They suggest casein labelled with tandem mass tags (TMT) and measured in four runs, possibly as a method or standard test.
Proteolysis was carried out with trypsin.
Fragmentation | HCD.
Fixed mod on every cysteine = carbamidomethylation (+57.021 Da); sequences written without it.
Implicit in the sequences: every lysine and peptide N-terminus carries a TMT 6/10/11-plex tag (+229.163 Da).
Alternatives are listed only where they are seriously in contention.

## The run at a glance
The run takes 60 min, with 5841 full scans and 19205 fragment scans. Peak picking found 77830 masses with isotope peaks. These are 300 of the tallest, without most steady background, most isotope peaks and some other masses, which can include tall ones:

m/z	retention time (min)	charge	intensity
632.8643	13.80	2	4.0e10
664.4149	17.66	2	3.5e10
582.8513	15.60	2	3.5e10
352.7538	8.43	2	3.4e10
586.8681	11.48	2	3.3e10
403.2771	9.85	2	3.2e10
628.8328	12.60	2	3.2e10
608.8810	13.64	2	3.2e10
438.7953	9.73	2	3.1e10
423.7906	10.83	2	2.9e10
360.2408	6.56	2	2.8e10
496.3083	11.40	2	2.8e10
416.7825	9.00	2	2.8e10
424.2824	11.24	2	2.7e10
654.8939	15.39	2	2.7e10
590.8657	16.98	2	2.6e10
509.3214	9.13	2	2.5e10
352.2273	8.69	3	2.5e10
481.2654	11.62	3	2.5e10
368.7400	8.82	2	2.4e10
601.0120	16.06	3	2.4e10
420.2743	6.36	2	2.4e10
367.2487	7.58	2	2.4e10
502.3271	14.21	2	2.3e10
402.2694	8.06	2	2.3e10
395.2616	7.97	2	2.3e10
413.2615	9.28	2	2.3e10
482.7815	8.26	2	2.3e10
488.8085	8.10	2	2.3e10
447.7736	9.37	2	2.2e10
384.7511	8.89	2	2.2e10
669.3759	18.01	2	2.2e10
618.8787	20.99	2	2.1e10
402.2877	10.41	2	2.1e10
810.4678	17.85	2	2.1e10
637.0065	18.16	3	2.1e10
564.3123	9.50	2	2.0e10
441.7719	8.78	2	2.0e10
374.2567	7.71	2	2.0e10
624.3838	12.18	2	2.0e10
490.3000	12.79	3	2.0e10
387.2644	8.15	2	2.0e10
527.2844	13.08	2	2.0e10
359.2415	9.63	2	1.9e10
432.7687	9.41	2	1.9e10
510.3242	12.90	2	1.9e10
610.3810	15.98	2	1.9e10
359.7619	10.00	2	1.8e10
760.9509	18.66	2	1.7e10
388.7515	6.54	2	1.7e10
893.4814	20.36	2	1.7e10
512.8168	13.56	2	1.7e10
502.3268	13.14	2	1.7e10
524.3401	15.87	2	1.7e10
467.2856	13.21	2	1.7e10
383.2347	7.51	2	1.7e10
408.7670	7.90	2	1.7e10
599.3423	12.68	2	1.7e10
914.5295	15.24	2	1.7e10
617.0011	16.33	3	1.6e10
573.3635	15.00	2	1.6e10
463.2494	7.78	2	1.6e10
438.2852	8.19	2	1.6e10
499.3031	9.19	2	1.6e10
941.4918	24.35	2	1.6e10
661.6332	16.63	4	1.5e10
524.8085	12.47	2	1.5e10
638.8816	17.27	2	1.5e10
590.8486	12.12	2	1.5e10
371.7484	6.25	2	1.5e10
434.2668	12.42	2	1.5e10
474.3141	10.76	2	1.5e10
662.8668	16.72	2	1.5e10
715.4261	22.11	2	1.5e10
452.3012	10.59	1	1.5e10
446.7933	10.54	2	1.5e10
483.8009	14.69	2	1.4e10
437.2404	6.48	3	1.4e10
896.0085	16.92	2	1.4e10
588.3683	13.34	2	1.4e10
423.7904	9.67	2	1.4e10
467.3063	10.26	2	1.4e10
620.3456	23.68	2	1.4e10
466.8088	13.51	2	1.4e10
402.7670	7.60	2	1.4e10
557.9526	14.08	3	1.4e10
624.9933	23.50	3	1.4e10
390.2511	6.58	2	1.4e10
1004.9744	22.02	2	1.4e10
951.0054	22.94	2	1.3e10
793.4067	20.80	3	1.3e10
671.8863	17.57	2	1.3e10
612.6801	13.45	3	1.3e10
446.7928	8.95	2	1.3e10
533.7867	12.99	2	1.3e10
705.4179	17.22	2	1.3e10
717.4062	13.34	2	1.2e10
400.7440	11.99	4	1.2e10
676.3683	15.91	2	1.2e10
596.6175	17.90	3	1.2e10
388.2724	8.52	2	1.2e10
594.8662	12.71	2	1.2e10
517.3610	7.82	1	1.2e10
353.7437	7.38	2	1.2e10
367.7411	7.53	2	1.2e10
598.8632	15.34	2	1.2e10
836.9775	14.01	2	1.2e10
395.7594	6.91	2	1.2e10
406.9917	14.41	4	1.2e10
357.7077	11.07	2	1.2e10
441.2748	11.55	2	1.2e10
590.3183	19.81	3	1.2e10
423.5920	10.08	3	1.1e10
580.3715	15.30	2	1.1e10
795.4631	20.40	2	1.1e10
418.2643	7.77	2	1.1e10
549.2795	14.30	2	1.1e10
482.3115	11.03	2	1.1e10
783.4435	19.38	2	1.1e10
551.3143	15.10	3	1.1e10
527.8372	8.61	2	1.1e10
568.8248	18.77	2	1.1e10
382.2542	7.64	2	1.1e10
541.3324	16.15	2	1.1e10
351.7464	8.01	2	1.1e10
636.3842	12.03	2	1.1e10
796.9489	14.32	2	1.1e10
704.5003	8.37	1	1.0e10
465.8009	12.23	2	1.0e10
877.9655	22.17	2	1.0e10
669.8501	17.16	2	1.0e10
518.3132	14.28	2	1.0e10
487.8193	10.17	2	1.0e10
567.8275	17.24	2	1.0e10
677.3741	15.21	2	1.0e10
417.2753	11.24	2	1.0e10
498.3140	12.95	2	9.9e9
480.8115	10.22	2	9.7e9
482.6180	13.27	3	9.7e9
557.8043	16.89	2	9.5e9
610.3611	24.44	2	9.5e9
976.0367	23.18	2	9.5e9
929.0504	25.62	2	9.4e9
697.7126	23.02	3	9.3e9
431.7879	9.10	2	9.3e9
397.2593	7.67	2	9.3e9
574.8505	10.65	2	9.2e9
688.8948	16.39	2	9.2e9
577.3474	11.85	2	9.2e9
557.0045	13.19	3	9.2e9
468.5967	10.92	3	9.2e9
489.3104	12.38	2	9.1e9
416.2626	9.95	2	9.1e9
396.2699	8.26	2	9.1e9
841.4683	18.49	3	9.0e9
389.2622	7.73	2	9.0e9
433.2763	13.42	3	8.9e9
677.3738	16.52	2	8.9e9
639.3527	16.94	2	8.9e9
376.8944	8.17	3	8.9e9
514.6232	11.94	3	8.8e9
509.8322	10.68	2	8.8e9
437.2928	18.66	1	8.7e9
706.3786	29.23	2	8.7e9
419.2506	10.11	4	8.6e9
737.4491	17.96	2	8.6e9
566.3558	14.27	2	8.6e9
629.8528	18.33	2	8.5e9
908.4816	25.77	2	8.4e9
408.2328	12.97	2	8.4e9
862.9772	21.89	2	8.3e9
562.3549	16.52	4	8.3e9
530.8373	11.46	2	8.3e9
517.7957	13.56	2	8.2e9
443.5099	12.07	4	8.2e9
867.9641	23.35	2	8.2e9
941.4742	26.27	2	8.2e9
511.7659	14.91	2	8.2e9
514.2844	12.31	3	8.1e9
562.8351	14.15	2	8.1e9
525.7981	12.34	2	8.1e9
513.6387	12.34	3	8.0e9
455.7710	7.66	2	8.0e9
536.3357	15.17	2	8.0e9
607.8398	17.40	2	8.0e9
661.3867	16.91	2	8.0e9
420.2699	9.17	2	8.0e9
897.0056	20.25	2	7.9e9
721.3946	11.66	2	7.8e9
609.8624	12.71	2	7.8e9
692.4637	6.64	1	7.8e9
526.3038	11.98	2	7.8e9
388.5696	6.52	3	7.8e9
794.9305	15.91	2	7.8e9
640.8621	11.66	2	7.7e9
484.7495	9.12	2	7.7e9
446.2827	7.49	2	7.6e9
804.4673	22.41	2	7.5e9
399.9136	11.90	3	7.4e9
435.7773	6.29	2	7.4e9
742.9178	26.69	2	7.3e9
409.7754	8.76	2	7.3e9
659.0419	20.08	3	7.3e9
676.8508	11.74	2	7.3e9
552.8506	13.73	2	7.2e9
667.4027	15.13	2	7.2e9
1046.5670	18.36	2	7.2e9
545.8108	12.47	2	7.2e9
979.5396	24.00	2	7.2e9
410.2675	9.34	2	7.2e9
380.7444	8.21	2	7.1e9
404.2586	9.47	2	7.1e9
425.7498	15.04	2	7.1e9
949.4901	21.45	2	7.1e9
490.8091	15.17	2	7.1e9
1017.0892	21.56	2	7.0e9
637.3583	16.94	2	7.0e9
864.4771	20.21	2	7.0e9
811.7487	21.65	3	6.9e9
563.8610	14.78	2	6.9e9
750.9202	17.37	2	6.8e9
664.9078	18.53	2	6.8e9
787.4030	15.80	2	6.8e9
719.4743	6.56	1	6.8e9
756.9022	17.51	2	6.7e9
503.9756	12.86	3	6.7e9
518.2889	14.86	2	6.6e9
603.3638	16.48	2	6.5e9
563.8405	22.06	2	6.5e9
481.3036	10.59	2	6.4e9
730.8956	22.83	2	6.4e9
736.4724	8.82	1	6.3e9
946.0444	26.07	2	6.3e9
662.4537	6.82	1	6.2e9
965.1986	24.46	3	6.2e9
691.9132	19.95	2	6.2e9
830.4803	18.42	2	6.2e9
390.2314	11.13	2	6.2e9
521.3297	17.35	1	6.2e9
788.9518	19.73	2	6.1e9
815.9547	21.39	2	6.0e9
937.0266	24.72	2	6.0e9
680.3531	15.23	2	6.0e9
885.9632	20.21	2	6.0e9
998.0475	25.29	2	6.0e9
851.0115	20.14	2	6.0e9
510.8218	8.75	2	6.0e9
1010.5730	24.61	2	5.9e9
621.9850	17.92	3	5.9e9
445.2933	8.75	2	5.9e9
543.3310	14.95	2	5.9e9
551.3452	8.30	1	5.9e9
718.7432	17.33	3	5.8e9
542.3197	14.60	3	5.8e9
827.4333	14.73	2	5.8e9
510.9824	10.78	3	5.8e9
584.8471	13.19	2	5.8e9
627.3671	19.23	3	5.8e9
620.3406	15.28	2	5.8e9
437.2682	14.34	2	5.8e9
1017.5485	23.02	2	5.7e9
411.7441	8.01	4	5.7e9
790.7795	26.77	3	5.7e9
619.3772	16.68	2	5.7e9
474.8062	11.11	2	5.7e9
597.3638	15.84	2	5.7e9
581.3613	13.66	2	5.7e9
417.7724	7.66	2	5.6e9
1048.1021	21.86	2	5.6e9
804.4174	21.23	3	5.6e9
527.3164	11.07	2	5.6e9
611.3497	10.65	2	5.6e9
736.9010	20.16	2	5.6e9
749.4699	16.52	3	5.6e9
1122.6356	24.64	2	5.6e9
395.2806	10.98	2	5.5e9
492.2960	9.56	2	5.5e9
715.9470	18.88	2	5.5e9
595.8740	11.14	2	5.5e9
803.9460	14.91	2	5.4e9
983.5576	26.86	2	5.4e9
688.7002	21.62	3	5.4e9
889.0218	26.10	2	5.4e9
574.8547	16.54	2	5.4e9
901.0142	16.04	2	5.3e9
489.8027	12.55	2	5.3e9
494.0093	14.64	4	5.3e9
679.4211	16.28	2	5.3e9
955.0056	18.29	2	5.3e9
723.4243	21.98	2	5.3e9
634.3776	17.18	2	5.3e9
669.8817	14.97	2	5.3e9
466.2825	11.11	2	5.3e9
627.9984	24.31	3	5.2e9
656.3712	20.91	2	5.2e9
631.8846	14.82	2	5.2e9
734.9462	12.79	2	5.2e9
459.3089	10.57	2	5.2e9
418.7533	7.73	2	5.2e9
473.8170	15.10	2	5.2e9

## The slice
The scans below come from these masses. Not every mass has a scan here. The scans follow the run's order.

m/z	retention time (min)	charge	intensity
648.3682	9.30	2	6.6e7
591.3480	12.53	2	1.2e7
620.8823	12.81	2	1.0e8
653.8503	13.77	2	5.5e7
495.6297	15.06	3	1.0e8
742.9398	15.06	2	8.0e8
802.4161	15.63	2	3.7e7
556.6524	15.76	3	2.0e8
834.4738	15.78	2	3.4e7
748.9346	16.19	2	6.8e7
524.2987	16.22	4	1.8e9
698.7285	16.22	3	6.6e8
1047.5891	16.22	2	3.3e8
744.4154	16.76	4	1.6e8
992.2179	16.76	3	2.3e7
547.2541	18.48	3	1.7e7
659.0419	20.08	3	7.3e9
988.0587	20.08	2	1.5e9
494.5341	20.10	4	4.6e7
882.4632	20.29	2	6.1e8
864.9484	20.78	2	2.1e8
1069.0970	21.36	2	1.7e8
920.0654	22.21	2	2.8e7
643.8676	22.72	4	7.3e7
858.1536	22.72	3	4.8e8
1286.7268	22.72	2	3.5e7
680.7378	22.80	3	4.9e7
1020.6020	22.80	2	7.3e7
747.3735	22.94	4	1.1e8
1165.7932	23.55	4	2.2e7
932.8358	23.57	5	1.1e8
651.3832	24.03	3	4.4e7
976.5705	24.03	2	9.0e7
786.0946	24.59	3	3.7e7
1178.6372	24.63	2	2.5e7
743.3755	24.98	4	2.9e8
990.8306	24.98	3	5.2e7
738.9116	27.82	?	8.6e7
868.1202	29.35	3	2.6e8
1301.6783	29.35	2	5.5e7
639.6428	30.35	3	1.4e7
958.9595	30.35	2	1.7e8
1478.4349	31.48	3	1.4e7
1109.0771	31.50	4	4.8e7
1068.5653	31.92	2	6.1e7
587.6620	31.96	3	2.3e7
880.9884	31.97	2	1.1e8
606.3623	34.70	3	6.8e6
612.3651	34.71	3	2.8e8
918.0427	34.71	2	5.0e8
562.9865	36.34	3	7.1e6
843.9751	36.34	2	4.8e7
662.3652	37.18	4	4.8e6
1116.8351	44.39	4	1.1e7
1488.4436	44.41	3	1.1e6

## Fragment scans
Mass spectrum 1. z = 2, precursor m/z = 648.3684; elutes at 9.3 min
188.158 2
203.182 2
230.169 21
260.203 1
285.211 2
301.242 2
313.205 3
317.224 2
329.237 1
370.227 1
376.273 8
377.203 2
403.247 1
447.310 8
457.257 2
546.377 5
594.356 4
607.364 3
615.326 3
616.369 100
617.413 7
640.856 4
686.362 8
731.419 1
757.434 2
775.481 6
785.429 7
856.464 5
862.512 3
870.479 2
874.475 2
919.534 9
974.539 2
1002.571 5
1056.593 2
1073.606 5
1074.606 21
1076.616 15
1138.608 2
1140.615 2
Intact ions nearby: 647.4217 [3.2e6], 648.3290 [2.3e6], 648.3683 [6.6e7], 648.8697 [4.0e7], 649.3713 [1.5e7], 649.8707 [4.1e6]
Candidate: M[Oxidation]SANTVAK, 70%
Marked peaks:
376.273	y1
447.310	y2
546.377	y3
919.534	y7
377.203	b1
686.362	b5-CH4SO
785.429	b6-CH4SO
856.464	b7-CH4SO
616.369	prec-CH4SO++
230.169	tag ion

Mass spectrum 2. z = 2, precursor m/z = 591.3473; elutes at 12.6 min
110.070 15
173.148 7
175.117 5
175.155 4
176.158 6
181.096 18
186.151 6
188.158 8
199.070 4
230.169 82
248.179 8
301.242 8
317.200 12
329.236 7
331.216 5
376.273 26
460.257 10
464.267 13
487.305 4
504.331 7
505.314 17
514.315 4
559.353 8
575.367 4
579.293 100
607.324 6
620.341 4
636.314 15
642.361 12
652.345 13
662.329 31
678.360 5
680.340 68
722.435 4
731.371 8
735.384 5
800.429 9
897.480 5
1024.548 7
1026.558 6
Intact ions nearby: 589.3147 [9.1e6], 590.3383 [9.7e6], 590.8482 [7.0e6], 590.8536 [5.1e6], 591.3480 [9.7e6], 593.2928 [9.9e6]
Candidate: TEFAGAK, 90%
Marked peaks:
376.273	y1
504.331	y3
575.367	y4
722.435	y5
331.216	b1
460.257	b2
607.324	b3
678.360	b4
735.384	b5
487.305	y3-NH3
230.169	tag ion

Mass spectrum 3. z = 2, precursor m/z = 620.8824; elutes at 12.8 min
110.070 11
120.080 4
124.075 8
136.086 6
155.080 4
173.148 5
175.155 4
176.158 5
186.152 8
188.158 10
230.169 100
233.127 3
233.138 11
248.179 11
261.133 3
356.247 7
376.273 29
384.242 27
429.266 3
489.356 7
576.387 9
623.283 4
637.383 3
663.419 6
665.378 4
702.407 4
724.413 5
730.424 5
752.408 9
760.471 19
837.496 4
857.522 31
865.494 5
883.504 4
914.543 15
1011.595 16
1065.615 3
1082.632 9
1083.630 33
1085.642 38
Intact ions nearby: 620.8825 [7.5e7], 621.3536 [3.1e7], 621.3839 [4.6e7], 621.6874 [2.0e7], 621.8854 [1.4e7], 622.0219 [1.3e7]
Candidate: PGPPSSIK, 99%
Marked peaks:
376.273	y1
489.356	y2
576.387	y3
663.419	y4
760.471	y5
857.522	y6
429.266	y6++
914.543	y7
384.242	b2
665.378	b5
752.408	b6
865.494	b7
356.247	a2
637.383	a5
724.413	a6
837.496	a7
230.169	tag ion

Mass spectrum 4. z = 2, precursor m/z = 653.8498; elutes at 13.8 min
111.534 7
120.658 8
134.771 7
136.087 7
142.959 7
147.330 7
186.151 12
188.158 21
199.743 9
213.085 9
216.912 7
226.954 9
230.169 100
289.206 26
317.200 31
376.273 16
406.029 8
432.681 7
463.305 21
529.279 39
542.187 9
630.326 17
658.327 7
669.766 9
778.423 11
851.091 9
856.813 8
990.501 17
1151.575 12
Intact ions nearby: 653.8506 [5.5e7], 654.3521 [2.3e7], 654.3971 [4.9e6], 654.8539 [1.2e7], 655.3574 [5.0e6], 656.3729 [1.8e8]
Candidate: SPDEWSK, 98%
Marked peaks:
376.273	y1
463.305	y2
778.423	y4
990.501	y6
317.200	b1
529.279	b3
658.327	b4
289.206	a1
630.326	a4
230.169	tag ion

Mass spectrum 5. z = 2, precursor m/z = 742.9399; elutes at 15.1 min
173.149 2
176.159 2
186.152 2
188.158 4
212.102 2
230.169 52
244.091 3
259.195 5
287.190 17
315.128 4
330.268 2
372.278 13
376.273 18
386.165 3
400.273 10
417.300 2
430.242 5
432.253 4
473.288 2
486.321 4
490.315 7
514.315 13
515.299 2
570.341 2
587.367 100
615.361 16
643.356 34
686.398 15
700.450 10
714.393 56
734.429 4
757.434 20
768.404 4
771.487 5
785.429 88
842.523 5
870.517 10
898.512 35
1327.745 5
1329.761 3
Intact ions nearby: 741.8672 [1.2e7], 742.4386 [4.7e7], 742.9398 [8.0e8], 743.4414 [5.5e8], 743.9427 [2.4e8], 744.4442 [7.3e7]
Candidate: GLNEAAIPNK, 99%
Marked peaks:
376.273	y1
490.315	y2
587.367	y3
700.450	y4
771.487	y5
842.523	y6
287.190	b1
400.273	b2
514.315	b3
643.356	b4
714.393	b5
785.429	b6
898.512	b7
473.288	y2-NH3
570.341	y3-NH3
768.404	b6-NH3
259.195	a1
372.278	a2
486.321	a3
615.361	a4
686.398	a5
757.434	a6
870.517	a7
734.429	prec-NH3++
212.102	internal PN
244.091	internal NE
315.128	internal NEA
386.165	internal NEAA
230.169	tag ion

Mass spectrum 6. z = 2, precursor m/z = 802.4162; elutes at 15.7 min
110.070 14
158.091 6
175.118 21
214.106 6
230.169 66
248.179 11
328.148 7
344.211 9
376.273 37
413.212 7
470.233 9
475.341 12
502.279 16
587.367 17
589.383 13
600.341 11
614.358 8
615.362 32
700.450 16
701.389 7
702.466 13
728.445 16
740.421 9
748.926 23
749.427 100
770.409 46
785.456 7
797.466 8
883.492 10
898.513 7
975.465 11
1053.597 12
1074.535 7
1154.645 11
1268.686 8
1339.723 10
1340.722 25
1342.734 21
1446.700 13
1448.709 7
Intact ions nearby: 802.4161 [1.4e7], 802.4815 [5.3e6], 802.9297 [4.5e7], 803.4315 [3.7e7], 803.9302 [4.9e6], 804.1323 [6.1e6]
Candidate: TENGGWTVIQNR, 90%
Marked peaks:
175.118	y1
975.465	b7
1074.535	b8
158.091	y1-NH3
230.169	tag ion

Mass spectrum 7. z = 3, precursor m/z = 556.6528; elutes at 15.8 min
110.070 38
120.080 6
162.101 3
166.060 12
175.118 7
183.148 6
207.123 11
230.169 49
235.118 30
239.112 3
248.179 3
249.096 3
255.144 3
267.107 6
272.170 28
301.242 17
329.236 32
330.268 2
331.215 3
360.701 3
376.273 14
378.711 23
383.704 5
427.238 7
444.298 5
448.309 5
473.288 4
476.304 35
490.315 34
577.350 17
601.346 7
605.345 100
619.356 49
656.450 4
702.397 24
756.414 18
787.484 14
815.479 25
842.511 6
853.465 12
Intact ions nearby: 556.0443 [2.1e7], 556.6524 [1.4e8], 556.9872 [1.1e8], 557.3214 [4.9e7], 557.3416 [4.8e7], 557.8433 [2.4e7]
Candidate: VFEPLPHENK, 99%
Marked peaks:
376.273	y1
490.315	y2
619.356	y3
756.414	y4
378.711	y4++
853.465	y5
427.238	y5++
329.236	b1
476.304	b2
605.345	b3
702.397	b4
815.479	b5
473.288	y2-NH3
601.346	y3-H2O
301.242	a1
448.309	a2
577.350	a3
787.484	a5
207.123	internal PH-CO
235.118	internal PH
239.112	internal HE-CO
249.096	internal HE-H2O
267.107	internal HE
110.070	H immonium
120.080	F immonium
230.169	tag ion

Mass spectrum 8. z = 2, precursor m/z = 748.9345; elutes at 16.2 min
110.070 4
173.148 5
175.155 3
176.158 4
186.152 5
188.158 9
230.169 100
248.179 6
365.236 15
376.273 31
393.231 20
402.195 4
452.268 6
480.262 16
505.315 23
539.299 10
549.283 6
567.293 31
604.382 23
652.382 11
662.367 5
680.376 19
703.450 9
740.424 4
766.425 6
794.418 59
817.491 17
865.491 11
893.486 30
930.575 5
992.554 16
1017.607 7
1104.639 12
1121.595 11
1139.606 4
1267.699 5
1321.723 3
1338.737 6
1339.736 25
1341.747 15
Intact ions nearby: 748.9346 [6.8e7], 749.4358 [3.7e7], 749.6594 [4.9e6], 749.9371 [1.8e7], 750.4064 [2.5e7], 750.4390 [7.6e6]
Candidate: YSSINVVEK, 99%
Marked peaks:
376.273	y1
505.315	y2
604.382	y3
703.450	y4
817.491	y5
930.575	y6
1017.607	y7
1104.639	y8
393.231	b1
480.262	b2
567.293	b3
680.376	b4
794.418	b5
893.486	b6
992.554	b7
1121.595	b8
549.283	b3-H2O
662.367	b4-H2O
365.236	a1
452.268	a2
539.299	a3
652.382	a4
766.425	a5
865.491	a6
740.424	prec-NH3++
402.195	internal SSIN
230.169	tag ion

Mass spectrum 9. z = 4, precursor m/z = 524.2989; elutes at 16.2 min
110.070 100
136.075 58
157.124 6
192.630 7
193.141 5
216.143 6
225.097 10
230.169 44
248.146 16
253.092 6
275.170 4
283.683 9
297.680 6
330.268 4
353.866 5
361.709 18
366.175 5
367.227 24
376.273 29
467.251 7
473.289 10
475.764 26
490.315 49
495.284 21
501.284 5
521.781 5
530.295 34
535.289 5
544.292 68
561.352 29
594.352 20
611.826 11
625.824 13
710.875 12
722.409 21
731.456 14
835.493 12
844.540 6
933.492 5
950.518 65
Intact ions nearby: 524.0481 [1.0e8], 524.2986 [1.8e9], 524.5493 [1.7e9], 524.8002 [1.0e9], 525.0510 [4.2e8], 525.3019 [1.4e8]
Candidate: HQVQIDHYLGLANK, 99%
Marked peaks:
376.273	y1
490.315	y2
561.352	y3
731.456	y5
844.540	y6
367.227	b1
495.284	b2
248.146	b2++
594.352	b3
297.680	b3++
722.409	b4
361.709	b4++
835.493	b5
950.518	b6
475.764	b6++
544.292	b7++
625.824	b8++
710.875	b10++
473.289	y2-NH3
933.492	b6-NH3
467.251	b6-NH3++
535.289	b7-H2O++
225.097	internal DH-CO
253.092	internal DH
366.175	internal IDH
110.070	H immonium
136.075	Y immonium
230.169	tag ion

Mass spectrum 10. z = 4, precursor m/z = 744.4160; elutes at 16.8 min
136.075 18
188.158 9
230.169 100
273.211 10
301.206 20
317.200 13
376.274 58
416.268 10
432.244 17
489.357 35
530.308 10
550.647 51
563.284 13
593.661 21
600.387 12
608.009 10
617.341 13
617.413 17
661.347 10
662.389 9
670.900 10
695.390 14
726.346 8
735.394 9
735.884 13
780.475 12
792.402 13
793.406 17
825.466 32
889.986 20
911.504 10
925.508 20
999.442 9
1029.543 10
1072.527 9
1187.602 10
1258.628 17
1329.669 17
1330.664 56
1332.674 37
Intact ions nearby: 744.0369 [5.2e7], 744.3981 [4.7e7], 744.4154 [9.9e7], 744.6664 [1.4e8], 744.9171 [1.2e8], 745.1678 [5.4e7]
Candidate: LRPGSGGEKPPDEAPFTYQLK, 90%
Marked peaks:
376.274	y1
489.357	y2
617.413	y3
780.475	y4
670.900	b9++
825.466	b12++
550.647	b12+++
889.986	b13++
593.661	b13+++
925.508	b14++
617.341	b14+++
600.387	y3-NH3
662.389	b9-NH3++
136.075	Y immonium
230.169	tag ion

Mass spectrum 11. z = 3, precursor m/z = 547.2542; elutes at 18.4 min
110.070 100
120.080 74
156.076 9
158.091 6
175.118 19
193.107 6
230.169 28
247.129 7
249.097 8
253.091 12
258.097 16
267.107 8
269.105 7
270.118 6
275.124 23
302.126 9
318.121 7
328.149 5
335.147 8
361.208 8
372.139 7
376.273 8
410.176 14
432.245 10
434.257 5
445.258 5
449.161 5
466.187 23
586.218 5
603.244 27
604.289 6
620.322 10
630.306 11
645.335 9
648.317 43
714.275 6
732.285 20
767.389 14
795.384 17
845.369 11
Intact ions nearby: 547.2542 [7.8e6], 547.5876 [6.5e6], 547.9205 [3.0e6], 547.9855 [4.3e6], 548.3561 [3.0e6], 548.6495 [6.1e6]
Candidate: MADTFLEHMCR, 99%
Marked peaks:
175.118	y1
335.147	y2
466.187	y3
603.244	y4
302.126	y4++
732.285	y5
845.369	y6
361.208	b1
432.245	b2
648.317	b4
795.384	b5
158.091	y1-NH3
318.121	y2-NH3
449.161	y3-NH3
586.218	y4-NH3
714.275	y5-H2O
630.306	b4-H2O
620.322	a4
767.389	a5
249.097	internal EH-H2O
267.107	internal EH
269.105	internal HM
110.070	H immonium
120.080	F immonium
230.169	tag ion

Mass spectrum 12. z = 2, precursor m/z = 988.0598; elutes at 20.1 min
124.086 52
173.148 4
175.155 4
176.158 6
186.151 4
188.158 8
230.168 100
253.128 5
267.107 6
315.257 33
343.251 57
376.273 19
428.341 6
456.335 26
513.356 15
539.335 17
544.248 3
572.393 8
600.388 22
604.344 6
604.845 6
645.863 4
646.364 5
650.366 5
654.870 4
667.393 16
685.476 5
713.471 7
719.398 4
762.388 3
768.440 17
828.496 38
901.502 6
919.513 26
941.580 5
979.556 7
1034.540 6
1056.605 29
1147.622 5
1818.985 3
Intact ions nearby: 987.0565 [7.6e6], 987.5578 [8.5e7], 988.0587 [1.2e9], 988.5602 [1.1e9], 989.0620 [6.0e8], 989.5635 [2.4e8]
Candidate: LLGSIEIDHTQYK, 98%
Marked peaks:
376.273	y1
539.335	y2
667.393	y3
768.440	y4
343.251	b1
456.335	b2
513.356	b3
600.388	b4
713.471	b5
604.344	b9++
654.870	b10++
650.366	y3-NH3
645.863	b10-H2O++
315.257	a1
428.341	a2
572.393	a4
685.476	a5
230.168	tag ion
604.845	b9++ isotope
646.364	b10-H2O++ isotope

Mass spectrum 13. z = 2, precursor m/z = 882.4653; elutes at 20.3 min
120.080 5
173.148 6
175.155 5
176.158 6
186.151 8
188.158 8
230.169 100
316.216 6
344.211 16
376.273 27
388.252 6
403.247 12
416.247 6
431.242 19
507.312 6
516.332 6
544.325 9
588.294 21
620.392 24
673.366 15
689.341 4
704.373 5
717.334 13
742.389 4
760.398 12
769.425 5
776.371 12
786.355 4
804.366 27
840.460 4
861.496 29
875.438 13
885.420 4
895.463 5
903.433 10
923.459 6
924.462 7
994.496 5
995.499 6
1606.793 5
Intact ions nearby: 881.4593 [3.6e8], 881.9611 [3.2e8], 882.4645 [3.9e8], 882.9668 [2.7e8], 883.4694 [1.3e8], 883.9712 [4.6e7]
Candidate: WGDESVPGSPFK, 99%
Marked peaks:
376.273	y1
620.392	y3
861.496	y6
416.247	b1
588.294	b3
717.334	b4
804.366	b5
903.433	b6
786.355	b5-H2O
885.420	b6-H2O
388.252	a1
689.341	a4
776.371	a5
875.438	a6
120.080	F immonium
230.169	tag ion

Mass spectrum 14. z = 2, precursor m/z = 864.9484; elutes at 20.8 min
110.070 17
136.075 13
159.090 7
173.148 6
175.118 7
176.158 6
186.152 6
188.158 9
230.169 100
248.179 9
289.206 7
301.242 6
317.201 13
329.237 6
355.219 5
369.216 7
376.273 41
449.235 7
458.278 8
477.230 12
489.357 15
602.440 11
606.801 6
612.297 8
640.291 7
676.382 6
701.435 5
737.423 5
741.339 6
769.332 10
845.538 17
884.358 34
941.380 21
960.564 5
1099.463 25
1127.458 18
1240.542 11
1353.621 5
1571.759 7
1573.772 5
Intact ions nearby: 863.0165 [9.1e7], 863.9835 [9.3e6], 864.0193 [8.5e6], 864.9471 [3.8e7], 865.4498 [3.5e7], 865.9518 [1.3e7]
Candidate: SCYEDGWLIK, 99%
Marked peaks:
376.273	y1
489.357	y2
602.440	y3
845.538	y5
960.564	y6
317.201	b1
477.230	b2
640.291	b3
769.332	b4
884.358	b5
941.380	b6
1127.458	b7
1240.542	b8
1353.621	b9
289.206	a1
449.235	a2
612.297	a3
741.339	a4
1099.463	a7
136.075	Y immonium
159.090	W immonium
230.169	tag ion

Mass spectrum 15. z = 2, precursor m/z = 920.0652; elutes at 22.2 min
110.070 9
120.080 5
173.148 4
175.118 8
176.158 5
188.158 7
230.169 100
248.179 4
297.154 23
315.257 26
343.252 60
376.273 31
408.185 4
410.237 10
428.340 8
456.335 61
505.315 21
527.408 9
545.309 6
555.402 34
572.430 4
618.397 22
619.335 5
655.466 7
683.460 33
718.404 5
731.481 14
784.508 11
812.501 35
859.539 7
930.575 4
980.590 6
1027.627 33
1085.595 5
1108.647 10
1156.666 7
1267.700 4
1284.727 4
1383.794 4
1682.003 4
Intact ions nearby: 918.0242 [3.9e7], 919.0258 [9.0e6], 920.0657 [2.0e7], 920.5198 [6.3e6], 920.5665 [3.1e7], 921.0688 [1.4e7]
Candidate: LLVQEPAQIIEK, 99%
Marked peaks:
376.273	y1
505.315	y2
618.397	y3
731.481	y4
859.539	y5
930.575	y6
1027.627	y7
1156.666	y8
1284.727	y9
1383.794	y10
343.252	b1
456.335	b2
555.402	b3
683.460	b4
812.501	b5
980.590	b7
1108.647	b8
1267.700	y9-NH3
315.257	a1
428.340	a2
527.408	a3
655.466	a4
784.508	a5
297.154	internal PAQ
410.237	internal PAQI
230.169	tag ion

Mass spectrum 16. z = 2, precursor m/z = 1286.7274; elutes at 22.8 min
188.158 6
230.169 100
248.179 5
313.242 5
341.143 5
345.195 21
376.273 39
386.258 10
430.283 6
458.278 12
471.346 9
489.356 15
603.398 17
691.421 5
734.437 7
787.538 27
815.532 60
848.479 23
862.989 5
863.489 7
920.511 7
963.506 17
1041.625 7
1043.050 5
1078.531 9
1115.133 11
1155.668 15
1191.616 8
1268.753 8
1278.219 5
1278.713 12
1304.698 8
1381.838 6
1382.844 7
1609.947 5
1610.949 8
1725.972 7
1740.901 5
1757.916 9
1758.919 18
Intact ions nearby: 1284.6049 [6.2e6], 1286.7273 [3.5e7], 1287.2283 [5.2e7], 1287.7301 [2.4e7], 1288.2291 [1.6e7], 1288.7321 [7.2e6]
Candidate: DLKPENILLDDNMNIK, 99%
Marked peaks:
376.273	y1
489.356	y2
603.398	y3
734.437	y4
848.479	y5
963.506	y6
1078.531	y7
1191.616	y8
1304.698	y9
1757.916	y13
345.195	b1
458.278	b2
815.532	b3
1041.625	b5
1155.668	b6
1268.753	b7
1381.838	b8
691.421	b8++
1609.947	b10
862.989	b11++
471.346	y2-H2O
1740.901	y13-NH3
430.283	a2
787.538	a3
1278.219	prec-NH3++
341.143	internal PEN
230.169	tag ion
863.489	b11++ isotope
1278.713	prec-NH3++ isotope
1382.844	b8 isotope
1610.949	b10 isotope
1758.919	y13 isotope

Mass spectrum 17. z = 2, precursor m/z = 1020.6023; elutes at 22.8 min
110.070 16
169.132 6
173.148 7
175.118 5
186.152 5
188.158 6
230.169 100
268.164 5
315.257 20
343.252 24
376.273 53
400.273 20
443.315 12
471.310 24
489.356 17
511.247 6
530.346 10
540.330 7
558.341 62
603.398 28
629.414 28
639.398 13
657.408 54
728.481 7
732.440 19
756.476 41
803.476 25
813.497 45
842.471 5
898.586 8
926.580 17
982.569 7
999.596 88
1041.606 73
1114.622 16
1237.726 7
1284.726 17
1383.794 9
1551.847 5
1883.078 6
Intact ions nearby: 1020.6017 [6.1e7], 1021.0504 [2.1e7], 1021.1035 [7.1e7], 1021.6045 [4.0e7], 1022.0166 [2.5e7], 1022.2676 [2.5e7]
Candidate: LGASVVGIDPVAENIK, 99%
Marked peaks:
376.273	y1
489.356	y2
603.398	y3
732.440	y4
803.476	y5
999.596	y7
1114.622	y8
1284.726	y10
1383.794	y11
343.252	b1
400.273	b2
471.310	b3
558.341	b4
657.408	b5
756.476	b6
813.497	b7
926.580	b8
1041.606	b9
1237.726	b11
1551.847	b14
982.569	y7-NH3
540.330	b4-H2O
639.398	b5-H2O
315.257	a1
443.315	a3
530.346	a4
629.414	a5
728.481	a6
898.586	a8
268.164	internal PVA
511.247	internal PVAEN
230.169	tag ion

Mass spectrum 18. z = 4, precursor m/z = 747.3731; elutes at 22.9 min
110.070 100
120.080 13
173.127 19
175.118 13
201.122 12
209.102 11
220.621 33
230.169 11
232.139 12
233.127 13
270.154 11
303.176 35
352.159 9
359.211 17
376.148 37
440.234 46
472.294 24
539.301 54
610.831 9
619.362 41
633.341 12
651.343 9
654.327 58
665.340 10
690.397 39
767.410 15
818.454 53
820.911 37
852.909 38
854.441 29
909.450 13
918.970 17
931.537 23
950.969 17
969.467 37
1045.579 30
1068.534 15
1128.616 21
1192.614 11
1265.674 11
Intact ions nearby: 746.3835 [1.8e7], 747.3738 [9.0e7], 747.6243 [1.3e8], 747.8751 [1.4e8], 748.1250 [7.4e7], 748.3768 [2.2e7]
Candidate: ELFAQLNM[Oxidation]HPYDLTVDSLDVHAGR, 99%
Marked peaks:
175.118	y1
232.139	y2
303.176	y3
440.234	y4
220.621	y4++
539.301	y5
270.154	y5++
654.327	y6
767.410	y7
854.441	y8
969.467	y9
1068.534	y10
359.211	b1
472.294	b2
619.362	b3
690.397	b4
818.454	b5
931.537	b6
1045.579	b7
1192.614	b8
665.340	b9++
852.909	b12++
909.450	b13++
1128.616	b8-CH4SO
1265.674	b9-CH4SO
950.969	b14-H2O++
173.127	internal TV-CO
201.122	internal TV
209.102	internal HA
352.159	internal DVH
376.148	internal PYD
110.070	H immonium
120.080	F immonium
230.169	tag ion

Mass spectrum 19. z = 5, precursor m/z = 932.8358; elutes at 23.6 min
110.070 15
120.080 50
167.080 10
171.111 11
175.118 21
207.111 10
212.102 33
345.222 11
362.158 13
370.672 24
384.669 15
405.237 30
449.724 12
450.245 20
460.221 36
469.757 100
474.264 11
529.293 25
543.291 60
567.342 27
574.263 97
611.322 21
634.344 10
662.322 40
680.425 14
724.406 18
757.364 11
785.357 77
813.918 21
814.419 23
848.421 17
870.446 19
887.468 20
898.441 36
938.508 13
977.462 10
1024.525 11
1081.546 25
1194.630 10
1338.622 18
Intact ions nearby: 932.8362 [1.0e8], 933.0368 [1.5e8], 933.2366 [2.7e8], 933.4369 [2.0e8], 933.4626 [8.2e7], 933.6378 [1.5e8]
Candidate: DDNPNLPPFQRPEAEAM[Oxidation]CTSFQENPTSFLGHYLHEVAR, 90%
Marked peaks:
175.118	y1
345.222	y3
474.264	y4
611.322	y5
724.406	y6
887.468	y7
1024.525	y8
1081.546	y9
1194.630	y10
813.918	y14++
460.221	b2
574.263	b3
785.357	b5
898.441	b6
870.446	y7-NH3
757.364	a5
171.111	internal LG
212.102	internal NP
110.070	H immonium
120.080	F immonium
814.419	y14++ isotope

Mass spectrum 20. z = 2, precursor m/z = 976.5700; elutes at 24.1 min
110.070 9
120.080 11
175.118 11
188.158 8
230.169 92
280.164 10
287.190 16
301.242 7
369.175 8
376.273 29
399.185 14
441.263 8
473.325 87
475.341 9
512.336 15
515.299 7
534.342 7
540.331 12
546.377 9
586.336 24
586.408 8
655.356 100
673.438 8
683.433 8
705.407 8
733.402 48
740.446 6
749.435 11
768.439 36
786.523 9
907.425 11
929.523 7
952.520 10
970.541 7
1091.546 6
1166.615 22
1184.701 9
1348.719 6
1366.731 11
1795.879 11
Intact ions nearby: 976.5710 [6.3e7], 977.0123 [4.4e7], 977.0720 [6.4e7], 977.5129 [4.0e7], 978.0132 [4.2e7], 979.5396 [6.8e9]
Candidate: GPGVDLPSVDLSLPK, 99%
Marked peaks:
376.273	y1
473.325	y2
586.408	y3
673.438	y4
786.523	y5
1184.701	y9
287.190	b1
441.263	b3
540.331	b4
655.356	b5
768.439	b6
952.520	b8
1166.615	b10
1366.731	b12
1348.719	b12-H2O
512.336	a4
740.446	a6
369.175	internal PGVD
399.185	internal PSVD
230.169	tag ion

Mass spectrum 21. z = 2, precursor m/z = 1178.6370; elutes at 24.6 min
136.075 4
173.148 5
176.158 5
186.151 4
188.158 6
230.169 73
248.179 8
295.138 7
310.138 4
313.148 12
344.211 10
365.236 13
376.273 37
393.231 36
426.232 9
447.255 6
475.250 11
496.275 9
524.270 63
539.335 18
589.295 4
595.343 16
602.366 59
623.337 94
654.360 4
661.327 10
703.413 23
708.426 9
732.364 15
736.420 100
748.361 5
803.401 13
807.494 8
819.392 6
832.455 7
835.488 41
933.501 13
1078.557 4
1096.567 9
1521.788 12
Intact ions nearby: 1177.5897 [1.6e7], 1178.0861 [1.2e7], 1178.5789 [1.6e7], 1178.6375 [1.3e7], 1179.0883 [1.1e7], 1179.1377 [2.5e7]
Candidate: YMVLVPSQLYTETPEK, 99%
Marked peaks:
376.273	y1
602.366	y3
703.413	y4
832.455	y5
933.501	y6
1096.567	y7
1521.788	y11
393.231	b1
524.270	b2
623.337	b3
736.420	b4
835.488	b5
1078.557	y7-H2O
365.236	a1
496.275	a2
595.343	a3
708.426	a4
807.494	a5
295.138	internal PSQ-H2O
313.148	internal PSQ
426.232	internal PSQL
589.295	internal PSQLY
136.075	Y immonium
230.169	tag ion

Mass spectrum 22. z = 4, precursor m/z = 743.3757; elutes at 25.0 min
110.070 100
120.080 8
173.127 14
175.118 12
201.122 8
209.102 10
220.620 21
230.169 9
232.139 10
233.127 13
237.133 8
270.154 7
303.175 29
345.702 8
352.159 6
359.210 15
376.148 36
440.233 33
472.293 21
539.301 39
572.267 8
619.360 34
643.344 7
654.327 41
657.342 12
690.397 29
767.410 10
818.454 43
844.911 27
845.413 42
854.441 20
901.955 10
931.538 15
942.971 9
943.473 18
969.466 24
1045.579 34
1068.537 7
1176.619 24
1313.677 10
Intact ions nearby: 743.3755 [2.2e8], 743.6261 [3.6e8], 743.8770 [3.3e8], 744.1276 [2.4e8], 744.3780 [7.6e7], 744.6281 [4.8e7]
Relative to scan 18, this peptide measures about 15.99 Da lighter. Recurring here: that scan's y4++, y5, y5++, y6, y7, y8, y9 and y10. Moved by the same mass, divided by the ion's charge: scan 18's b8 to 1176.619, b9++ to 657.342, b12++ to 844.911.
Candidate: ELFAQLNMHPYDLTVDSLDVHAGR, 99%
Marked peaks:
175.118	y1
232.139	y2
303.175	y3
440.233	y4
220.620	y4++
539.301	y5
270.154	y5++
654.327	y6
767.410	y7
854.441	y8
969.466	y9
1068.537	y10
359.210	b1
472.293	b2
619.360	b3
690.397	b4
818.454	b5
931.538	b6
1045.579	b7
1176.619	b8
1313.677	b9
657.342	b9++
844.911	b12++
942.971	b14-H2O++
173.127	internal TV-CO
201.122	internal TV
209.102	internal HA
237.133	internal VH
352.159	internal DVH
376.148	internal PYD
110.070	H immonium
120.080	F immonium
230.169	tag ion
845.413	b12++ isotope
943.473	b14-H2O++ isotope

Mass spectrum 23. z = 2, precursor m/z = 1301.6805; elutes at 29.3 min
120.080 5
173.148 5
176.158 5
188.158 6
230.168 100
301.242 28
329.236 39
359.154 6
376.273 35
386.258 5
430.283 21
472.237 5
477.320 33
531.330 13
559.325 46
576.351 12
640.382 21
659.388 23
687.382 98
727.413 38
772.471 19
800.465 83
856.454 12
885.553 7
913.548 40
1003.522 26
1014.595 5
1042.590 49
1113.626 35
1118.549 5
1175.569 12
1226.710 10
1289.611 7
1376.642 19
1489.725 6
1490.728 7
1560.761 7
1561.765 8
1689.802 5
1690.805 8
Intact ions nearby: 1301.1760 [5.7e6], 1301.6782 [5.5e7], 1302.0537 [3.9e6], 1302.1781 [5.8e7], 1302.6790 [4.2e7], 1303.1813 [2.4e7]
Candidate: VTEQLIEAISNGDFESYTK, 99%
Marked peaks:
376.273	y1
477.320	y2
640.382	y3
727.413	y4
856.454	y5
1003.522	y6
1118.549	y7
1175.569	y8
1289.611	y9
1376.642	y10
1489.725	y11
1560.761	y12
1689.802	y13
329.236	b1
430.283	b2
559.325	b3
687.382	b4
800.465	b5
913.548	b6
1042.590	b7
1113.626	b8
1226.710	b9
301.242	a1
531.330	a3
659.388	a4
772.471	a5
885.553	a6
1014.595	a7
359.154	internal TEQ
472.237	internal TEQL
120.080	F immonium
230.168	tag ion
1490.728	y11 isotope
1561.765	y12 isotope
1690.805	y13 isotope

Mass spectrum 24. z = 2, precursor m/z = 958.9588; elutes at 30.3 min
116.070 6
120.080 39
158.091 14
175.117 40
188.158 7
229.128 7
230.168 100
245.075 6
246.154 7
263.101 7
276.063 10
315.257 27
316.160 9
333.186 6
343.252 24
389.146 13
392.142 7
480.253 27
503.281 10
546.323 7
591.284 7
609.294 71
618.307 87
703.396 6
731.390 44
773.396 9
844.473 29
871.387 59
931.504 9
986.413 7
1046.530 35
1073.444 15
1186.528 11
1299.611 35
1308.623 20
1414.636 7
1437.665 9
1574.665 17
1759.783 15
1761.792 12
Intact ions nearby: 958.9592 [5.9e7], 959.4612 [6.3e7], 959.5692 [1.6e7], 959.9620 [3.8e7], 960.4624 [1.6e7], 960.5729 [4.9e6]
Candidate: ICDLLSDFDEFSAR, 99%
Marked peaks:
175.117	y1
246.154	y2
333.186	y3
480.253	y4
609.294	y5
871.387	y7
986.413	y8
1073.444	y9
1186.528	y10
1299.611	y11
1414.636	y12
1574.665	y13
343.252	b1
503.281	b2
618.307	b3
731.390	b4
844.473	b5
931.504	b6
1046.530	b7
1308.623	b9
1437.665	b10
158.091	y1-NH3
229.128	y2-NH3
316.160	y3-NH3
591.284	y5-H2O
315.257	a1
703.396	a4
245.075	internal DE
263.101	internal DF
276.063	internal CD
389.146	internal CDL
392.142	internal FDE
120.080	F immonium
230.168	tag ion

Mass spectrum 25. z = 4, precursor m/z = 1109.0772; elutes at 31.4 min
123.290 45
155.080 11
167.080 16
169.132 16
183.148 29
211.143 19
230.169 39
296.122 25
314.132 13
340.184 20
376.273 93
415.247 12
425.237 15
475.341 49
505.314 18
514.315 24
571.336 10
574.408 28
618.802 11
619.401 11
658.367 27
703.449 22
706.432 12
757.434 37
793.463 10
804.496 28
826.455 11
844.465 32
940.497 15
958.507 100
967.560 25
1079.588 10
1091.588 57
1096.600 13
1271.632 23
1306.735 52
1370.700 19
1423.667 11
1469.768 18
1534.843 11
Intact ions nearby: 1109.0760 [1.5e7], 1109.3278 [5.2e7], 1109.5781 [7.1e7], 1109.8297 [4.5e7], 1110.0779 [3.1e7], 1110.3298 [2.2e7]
Candidate: NAVGSVSNPSEVVGPITCIDSYGGPVIDLPLEYTEVVK, 99%
Marked peaks:
376.273	y1
475.341	y2
574.408	y3
703.449	y4
804.496	y5
967.560	y6
1096.600	y7
1306.735	y9
1534.843	y11
415.247	b2
514.315	b3
571.336	b4
658.367	b5
757.434	b6
844.465	b7
958.507	b8
1271.632	b11
1370.700	b12
1469.768	b13
826.455	b7-H2O
940.497	b8-H2O
155.080	internal GP
183.148	internal PI-CO
211.143	internal PI
296.122	internal PSE-H2O
314.132	internal PSE
340.184	internal PLE
425.237	internal PVID
230.169	tag ion

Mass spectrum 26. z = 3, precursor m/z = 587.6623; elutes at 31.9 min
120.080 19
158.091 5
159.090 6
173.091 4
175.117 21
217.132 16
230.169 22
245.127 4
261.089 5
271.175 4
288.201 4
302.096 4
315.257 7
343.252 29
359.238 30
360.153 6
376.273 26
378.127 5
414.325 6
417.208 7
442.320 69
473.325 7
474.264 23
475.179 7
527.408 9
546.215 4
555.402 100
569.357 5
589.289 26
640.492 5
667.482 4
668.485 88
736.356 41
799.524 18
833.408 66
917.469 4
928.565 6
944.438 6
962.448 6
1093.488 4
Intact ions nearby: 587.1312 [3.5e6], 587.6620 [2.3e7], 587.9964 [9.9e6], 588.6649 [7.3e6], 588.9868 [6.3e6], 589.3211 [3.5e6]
Candidate: LVILMEPFDDALR, 99%
Marked peaks:
175.117	y1
288.201	y2
359.238	y3
474.264	y4
589.289	y5
736.356	y6
833.408	y7
417.208	y7++
962.448	y8
1093.488	y9
343.252	b1
442.320	b2
555.402	b3
668.485	b4
799.524	b5
928.565	b6
158.091	y1-NH3
271.175	y2-NH3
944.438	y8-H2O
315.257	a1
414.325	a2
527.408	a3
640.492	a4
217.132	internal PF-CO
245.127	internal PF
261.089	internal ME
302.096	internal DDA
360.153	internal PFD
378.127	internal FDD
475.179	internal PFDD
546.215	internal PFDDA
120.080	F immonium
230.169	tag ion

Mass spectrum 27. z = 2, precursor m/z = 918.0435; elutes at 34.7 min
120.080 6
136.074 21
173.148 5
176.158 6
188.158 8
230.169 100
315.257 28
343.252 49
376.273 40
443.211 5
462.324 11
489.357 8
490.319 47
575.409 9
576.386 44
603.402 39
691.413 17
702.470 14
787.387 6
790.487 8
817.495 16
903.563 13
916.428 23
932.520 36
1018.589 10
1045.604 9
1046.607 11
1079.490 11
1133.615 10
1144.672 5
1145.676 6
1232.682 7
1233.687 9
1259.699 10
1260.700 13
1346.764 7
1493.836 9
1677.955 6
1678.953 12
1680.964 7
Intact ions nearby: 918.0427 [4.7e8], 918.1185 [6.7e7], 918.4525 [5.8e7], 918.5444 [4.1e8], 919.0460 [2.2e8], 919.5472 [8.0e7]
Candidate: LFLVDDLVDSLK, 99%
Marked peaks:
376.273	y1
489.357	y2
576.386	y3
691.413	y4
790.487	y5
903.563	y6
1018.589	y7
1133.615	y8
1232.682	y9
343.252	b1
490.319	b2
603.402	b3
702.470	b4
817.495	b5
932.520	b6
1045.604	b7
1144.672	b8
1259.699	b9
315.257	a1
462.324	a2
575.409	a3
443.211	internal LVDD
120.080	F immonium
230.169	tag ion
1046.607	b7 isotope
1145.676	b8 isotope
1233.687	y9 isotope
1260.700	b9 isotope

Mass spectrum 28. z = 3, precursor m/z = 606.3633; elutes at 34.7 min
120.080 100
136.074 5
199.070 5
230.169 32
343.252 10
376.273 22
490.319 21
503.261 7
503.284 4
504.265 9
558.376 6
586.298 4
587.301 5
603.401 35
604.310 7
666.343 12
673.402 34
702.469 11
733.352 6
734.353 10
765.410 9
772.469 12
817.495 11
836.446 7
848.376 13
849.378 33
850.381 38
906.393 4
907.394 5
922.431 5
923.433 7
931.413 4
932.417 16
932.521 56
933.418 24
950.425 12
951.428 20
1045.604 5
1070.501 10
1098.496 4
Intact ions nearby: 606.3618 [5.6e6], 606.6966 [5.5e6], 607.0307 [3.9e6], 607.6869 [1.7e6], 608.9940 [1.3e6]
Compared with scan 27, the neutral mass is about 18.00 Da lighter. Recurring here: that scan's b1, b2, b3, b4, b5, b6, b7 and y1. Shifted by that mass: scan 27's y3 to 558.376, y4 to 673.402, y5 to 772.469.
Candidate: LFLVDDLVDS[Dehydrated]LK, 80% or LFLVDDLVD[Dehydrated]SLK, 5%
Too few site-determining ions to place the modification firmly.
Marked peaks (top candidate):
376.273	y1
558.376	y3
673.402	y4
772.469	y5
343.252	b1
490.319	b2
603.401	b3
702.469	b4
817.495	b5
932.521	b6
1045.604	b7
120.080	F immonium
230.169	tag ion

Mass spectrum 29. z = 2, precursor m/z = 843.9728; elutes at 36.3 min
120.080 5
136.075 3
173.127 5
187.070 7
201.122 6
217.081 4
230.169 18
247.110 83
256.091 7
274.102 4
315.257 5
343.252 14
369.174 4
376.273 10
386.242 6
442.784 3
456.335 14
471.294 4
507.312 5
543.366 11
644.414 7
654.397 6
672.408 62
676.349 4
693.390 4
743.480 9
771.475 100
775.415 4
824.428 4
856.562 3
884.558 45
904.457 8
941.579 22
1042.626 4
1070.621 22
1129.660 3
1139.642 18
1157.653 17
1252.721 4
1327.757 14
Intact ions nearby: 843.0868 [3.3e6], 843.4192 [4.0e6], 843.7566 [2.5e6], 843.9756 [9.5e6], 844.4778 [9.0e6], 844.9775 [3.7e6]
Candidate: LISEVIGESLGIPM, 99%
Marked peaks:
247.110	y2
343.252	b1
456.335	b2
543.366	b3
672.408	b4
771.475	b5
884.558	b6
941.579	b7
1070.621	b8
1157.653	b9
1327.757	b11
654.397	b4-H2O
1139.642	b9-H2O
1252.721	b10-H2O
315.257	a1
644.414	a4
743.480	a5
856.562	a6
1042.626	a8
1129.660	a9
173.127	internal IS-CO
187.070	internal GE
201.122	internal IS
217.081	internal SE
256.091	internal GES-H2O
274.102	internal GES
230.169	tag ion

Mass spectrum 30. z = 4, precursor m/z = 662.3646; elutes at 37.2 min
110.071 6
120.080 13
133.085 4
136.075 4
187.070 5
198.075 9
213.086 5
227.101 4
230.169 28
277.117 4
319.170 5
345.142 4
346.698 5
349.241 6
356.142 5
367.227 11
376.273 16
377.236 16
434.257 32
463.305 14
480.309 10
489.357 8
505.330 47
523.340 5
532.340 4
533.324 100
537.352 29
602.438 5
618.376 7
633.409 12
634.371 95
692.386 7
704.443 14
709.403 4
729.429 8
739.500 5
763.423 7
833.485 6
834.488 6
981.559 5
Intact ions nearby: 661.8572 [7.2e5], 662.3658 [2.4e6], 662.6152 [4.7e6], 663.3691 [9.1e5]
Candidate: HIPDAPEEFISELAEHLIK, 90%
Marked peaks:
376.273	y1
489.357	y2
602.438	y3
739.500	y4
367.227	b1
480.309	b2
692.386	b4
346.698	b4++
763.423	b5
110.071	H immonium
120.080	F immonium
230.169	tag ion

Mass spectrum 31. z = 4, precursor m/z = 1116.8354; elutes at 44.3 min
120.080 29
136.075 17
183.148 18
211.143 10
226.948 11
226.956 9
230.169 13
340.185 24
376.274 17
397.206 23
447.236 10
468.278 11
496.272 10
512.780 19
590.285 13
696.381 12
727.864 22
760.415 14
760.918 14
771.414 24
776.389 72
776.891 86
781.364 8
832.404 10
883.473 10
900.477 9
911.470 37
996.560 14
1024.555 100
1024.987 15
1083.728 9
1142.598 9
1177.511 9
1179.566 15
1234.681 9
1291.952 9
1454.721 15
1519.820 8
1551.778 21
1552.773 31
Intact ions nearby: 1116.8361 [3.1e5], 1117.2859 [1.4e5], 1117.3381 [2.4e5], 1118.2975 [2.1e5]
Candidate: GSGPPAGSALPIEGVILSLQDLIGYFEPPSEELQHEEK isolated at M+2, 60%
Marked peaks:
376.274	y1
771.414	y4
1454.721	y10
727.864	y10++
1551.778	y11
776.389	y11++
696.381	b6
911.470	b9
1024.555	b10
1234.681	b12
1519.820	b15
832.404	y12-NH3++
883.473	a9
996.560	a10
183.148	internal LP-CO
211.143	internal LP
340.185	internal PIE
397.206	internal PIEG
496.272	internal PIEGV
120.080	F immonium
136.075	Y immonium
230.169	tag ion
776.891	y11++ isotope
1552.773	y11 isotope

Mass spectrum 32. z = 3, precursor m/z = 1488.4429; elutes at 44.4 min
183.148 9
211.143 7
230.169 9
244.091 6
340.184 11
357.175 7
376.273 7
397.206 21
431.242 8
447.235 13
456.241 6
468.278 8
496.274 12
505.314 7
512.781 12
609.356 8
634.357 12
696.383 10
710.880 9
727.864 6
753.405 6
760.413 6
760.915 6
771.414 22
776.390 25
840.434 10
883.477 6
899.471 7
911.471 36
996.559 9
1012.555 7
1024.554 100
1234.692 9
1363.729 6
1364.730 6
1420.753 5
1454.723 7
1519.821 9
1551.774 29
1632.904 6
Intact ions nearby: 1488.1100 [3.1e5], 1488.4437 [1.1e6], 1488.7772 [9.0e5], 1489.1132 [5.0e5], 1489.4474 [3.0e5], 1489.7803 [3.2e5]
Candidate: GSGPPAGSALPIEGVILSLQDLIGYFEPPSEELQHEEK isolated at M+1, 98%
Marked peaks:
376.273	y1
505.314	y2
634.357	y3
771.414	y4
899.471	y5
1012.555	y6
1454.723	y10
727.864	y10++
1551.774	y11
776.390	y11++
431.242	b3
696.383	b6
753.405	b7
840.434	b8
911.471	b9
1024.554	b10
1234.692	b12
1363.729	b13
1420.753	b14
1519.821	b15
1632.904	b16
883.477	a9
996.559	a10
183.148	internal LP-CO
211.143	internal LP
244.091	internal QD
340.184	internal PIE
357.175	internal LQD
397.206	internal PIEG
496.274	internal PIEGV
609.356	internal PIEGVI
230.169	tag ion
1364.730	b13 isotope

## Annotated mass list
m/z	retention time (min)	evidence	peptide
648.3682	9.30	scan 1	M[Oxidation]SANTVAK (uncertain)
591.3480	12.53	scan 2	TEFAGAK
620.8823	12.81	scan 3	PGPPSSIK
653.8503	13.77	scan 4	SPDEWSK
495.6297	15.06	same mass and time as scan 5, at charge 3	GLNEAAIPNK
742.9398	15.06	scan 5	GLNEAAIPNK
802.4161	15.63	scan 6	TENGGWTVIQNR
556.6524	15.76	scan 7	VFEPLPHENK
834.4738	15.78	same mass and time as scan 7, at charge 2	VFEPLPHENK
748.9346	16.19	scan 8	YSSINVVEK
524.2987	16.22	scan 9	HQVQIDHYLGLANK
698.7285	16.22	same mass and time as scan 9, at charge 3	HQVQIDHYLGLANK
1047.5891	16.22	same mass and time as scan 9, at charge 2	HQVQIDHYLGLANK
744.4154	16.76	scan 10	LRPGSGGEKPPDEAPFTYQLK
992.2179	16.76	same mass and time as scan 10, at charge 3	LRPGSGGEKPPDEAPFTYQLK
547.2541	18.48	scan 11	MADTFLEHMCR
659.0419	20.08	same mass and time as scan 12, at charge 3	LLGSIEIDHTQYK
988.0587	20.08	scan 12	LLGSIEIDHTQYK
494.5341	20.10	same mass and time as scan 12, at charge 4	LLGSIEIDHTQYK
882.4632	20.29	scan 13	WGDESVPGSPFK
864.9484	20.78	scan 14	SCYEDGWLIK
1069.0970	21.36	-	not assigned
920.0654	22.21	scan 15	LLVQEPAQIIEK
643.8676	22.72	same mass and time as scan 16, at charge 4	DLKPENILLDDNMNIK
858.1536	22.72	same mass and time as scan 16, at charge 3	DLKPENILLDDNMNIK
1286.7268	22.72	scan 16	DLKPENILLDDNMNIK
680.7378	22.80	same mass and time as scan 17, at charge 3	LGASVVGIDPVAENIK
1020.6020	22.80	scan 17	LGASVVGIDPVAENIK
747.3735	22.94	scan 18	ELFAQLNM[Oxidation]HPYDLTVDSLDVHAGR
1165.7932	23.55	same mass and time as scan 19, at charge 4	DDNPNLPPFQRPEAEAM[Oxidation]CTSFQENPTSFLGHYLHEVAR
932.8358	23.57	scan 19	DDNPNLPPFQRPEAEAM[Oxidation]CTSFQENPTSFLGHYLHEVAR
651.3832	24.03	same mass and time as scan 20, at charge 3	GPGVDLPSVDLSLPK
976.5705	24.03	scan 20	GPGVDLPSVDLSLPK
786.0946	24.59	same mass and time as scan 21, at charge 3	YMVLVPSQLYTETPEK
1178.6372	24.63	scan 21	YMVLVPSQLYTETPEK
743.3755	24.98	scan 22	ELFAQLNMHPYDLTVDSLDVHAGR
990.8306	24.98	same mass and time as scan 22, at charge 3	ELFAQLNMHPYDLTVDSLDVHAGR
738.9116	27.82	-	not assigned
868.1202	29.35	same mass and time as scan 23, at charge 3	VTEQLIEAISNGDFESYTK
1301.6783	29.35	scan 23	VTEQLIEAISNGDFESYTK
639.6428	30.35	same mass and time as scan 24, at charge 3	ICDLLSDFDEFSAR
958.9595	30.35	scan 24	ICDLLSDFDEFSAR
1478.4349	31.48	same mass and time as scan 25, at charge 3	NAVGSVSNPSEVVGPITCIDSYGGPVIDLPLEYTEVVK
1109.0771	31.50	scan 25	NAVGSVSNPSEVVGPITCIDSYGGPVIDLPLEYTEVVK
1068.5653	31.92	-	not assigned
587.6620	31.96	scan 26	LVILMEPFDDALR
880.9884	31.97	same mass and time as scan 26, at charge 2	LVILMEPFDDALR
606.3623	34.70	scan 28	LFLVDDLVDS[Dehydrated]LK (site uncertain)
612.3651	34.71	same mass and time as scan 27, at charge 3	LFLVDDLVDSLK
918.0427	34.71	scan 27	LFLVDDLVDSLK
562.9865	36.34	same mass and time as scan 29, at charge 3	LISEVIGESLGIPM
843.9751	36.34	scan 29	LISEVIGESLGIPM
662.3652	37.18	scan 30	HIPDAPEEFISELAEHLIK
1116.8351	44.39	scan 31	GSGPPAGSALPIEGVILSLQDLIGYFEPPSEELQHEEK isolated at M+2 (uncertain)
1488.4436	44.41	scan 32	GSGPPAGSALPIEGVILSLQDLIGYFEPPSEELQHEEK isolated at M+1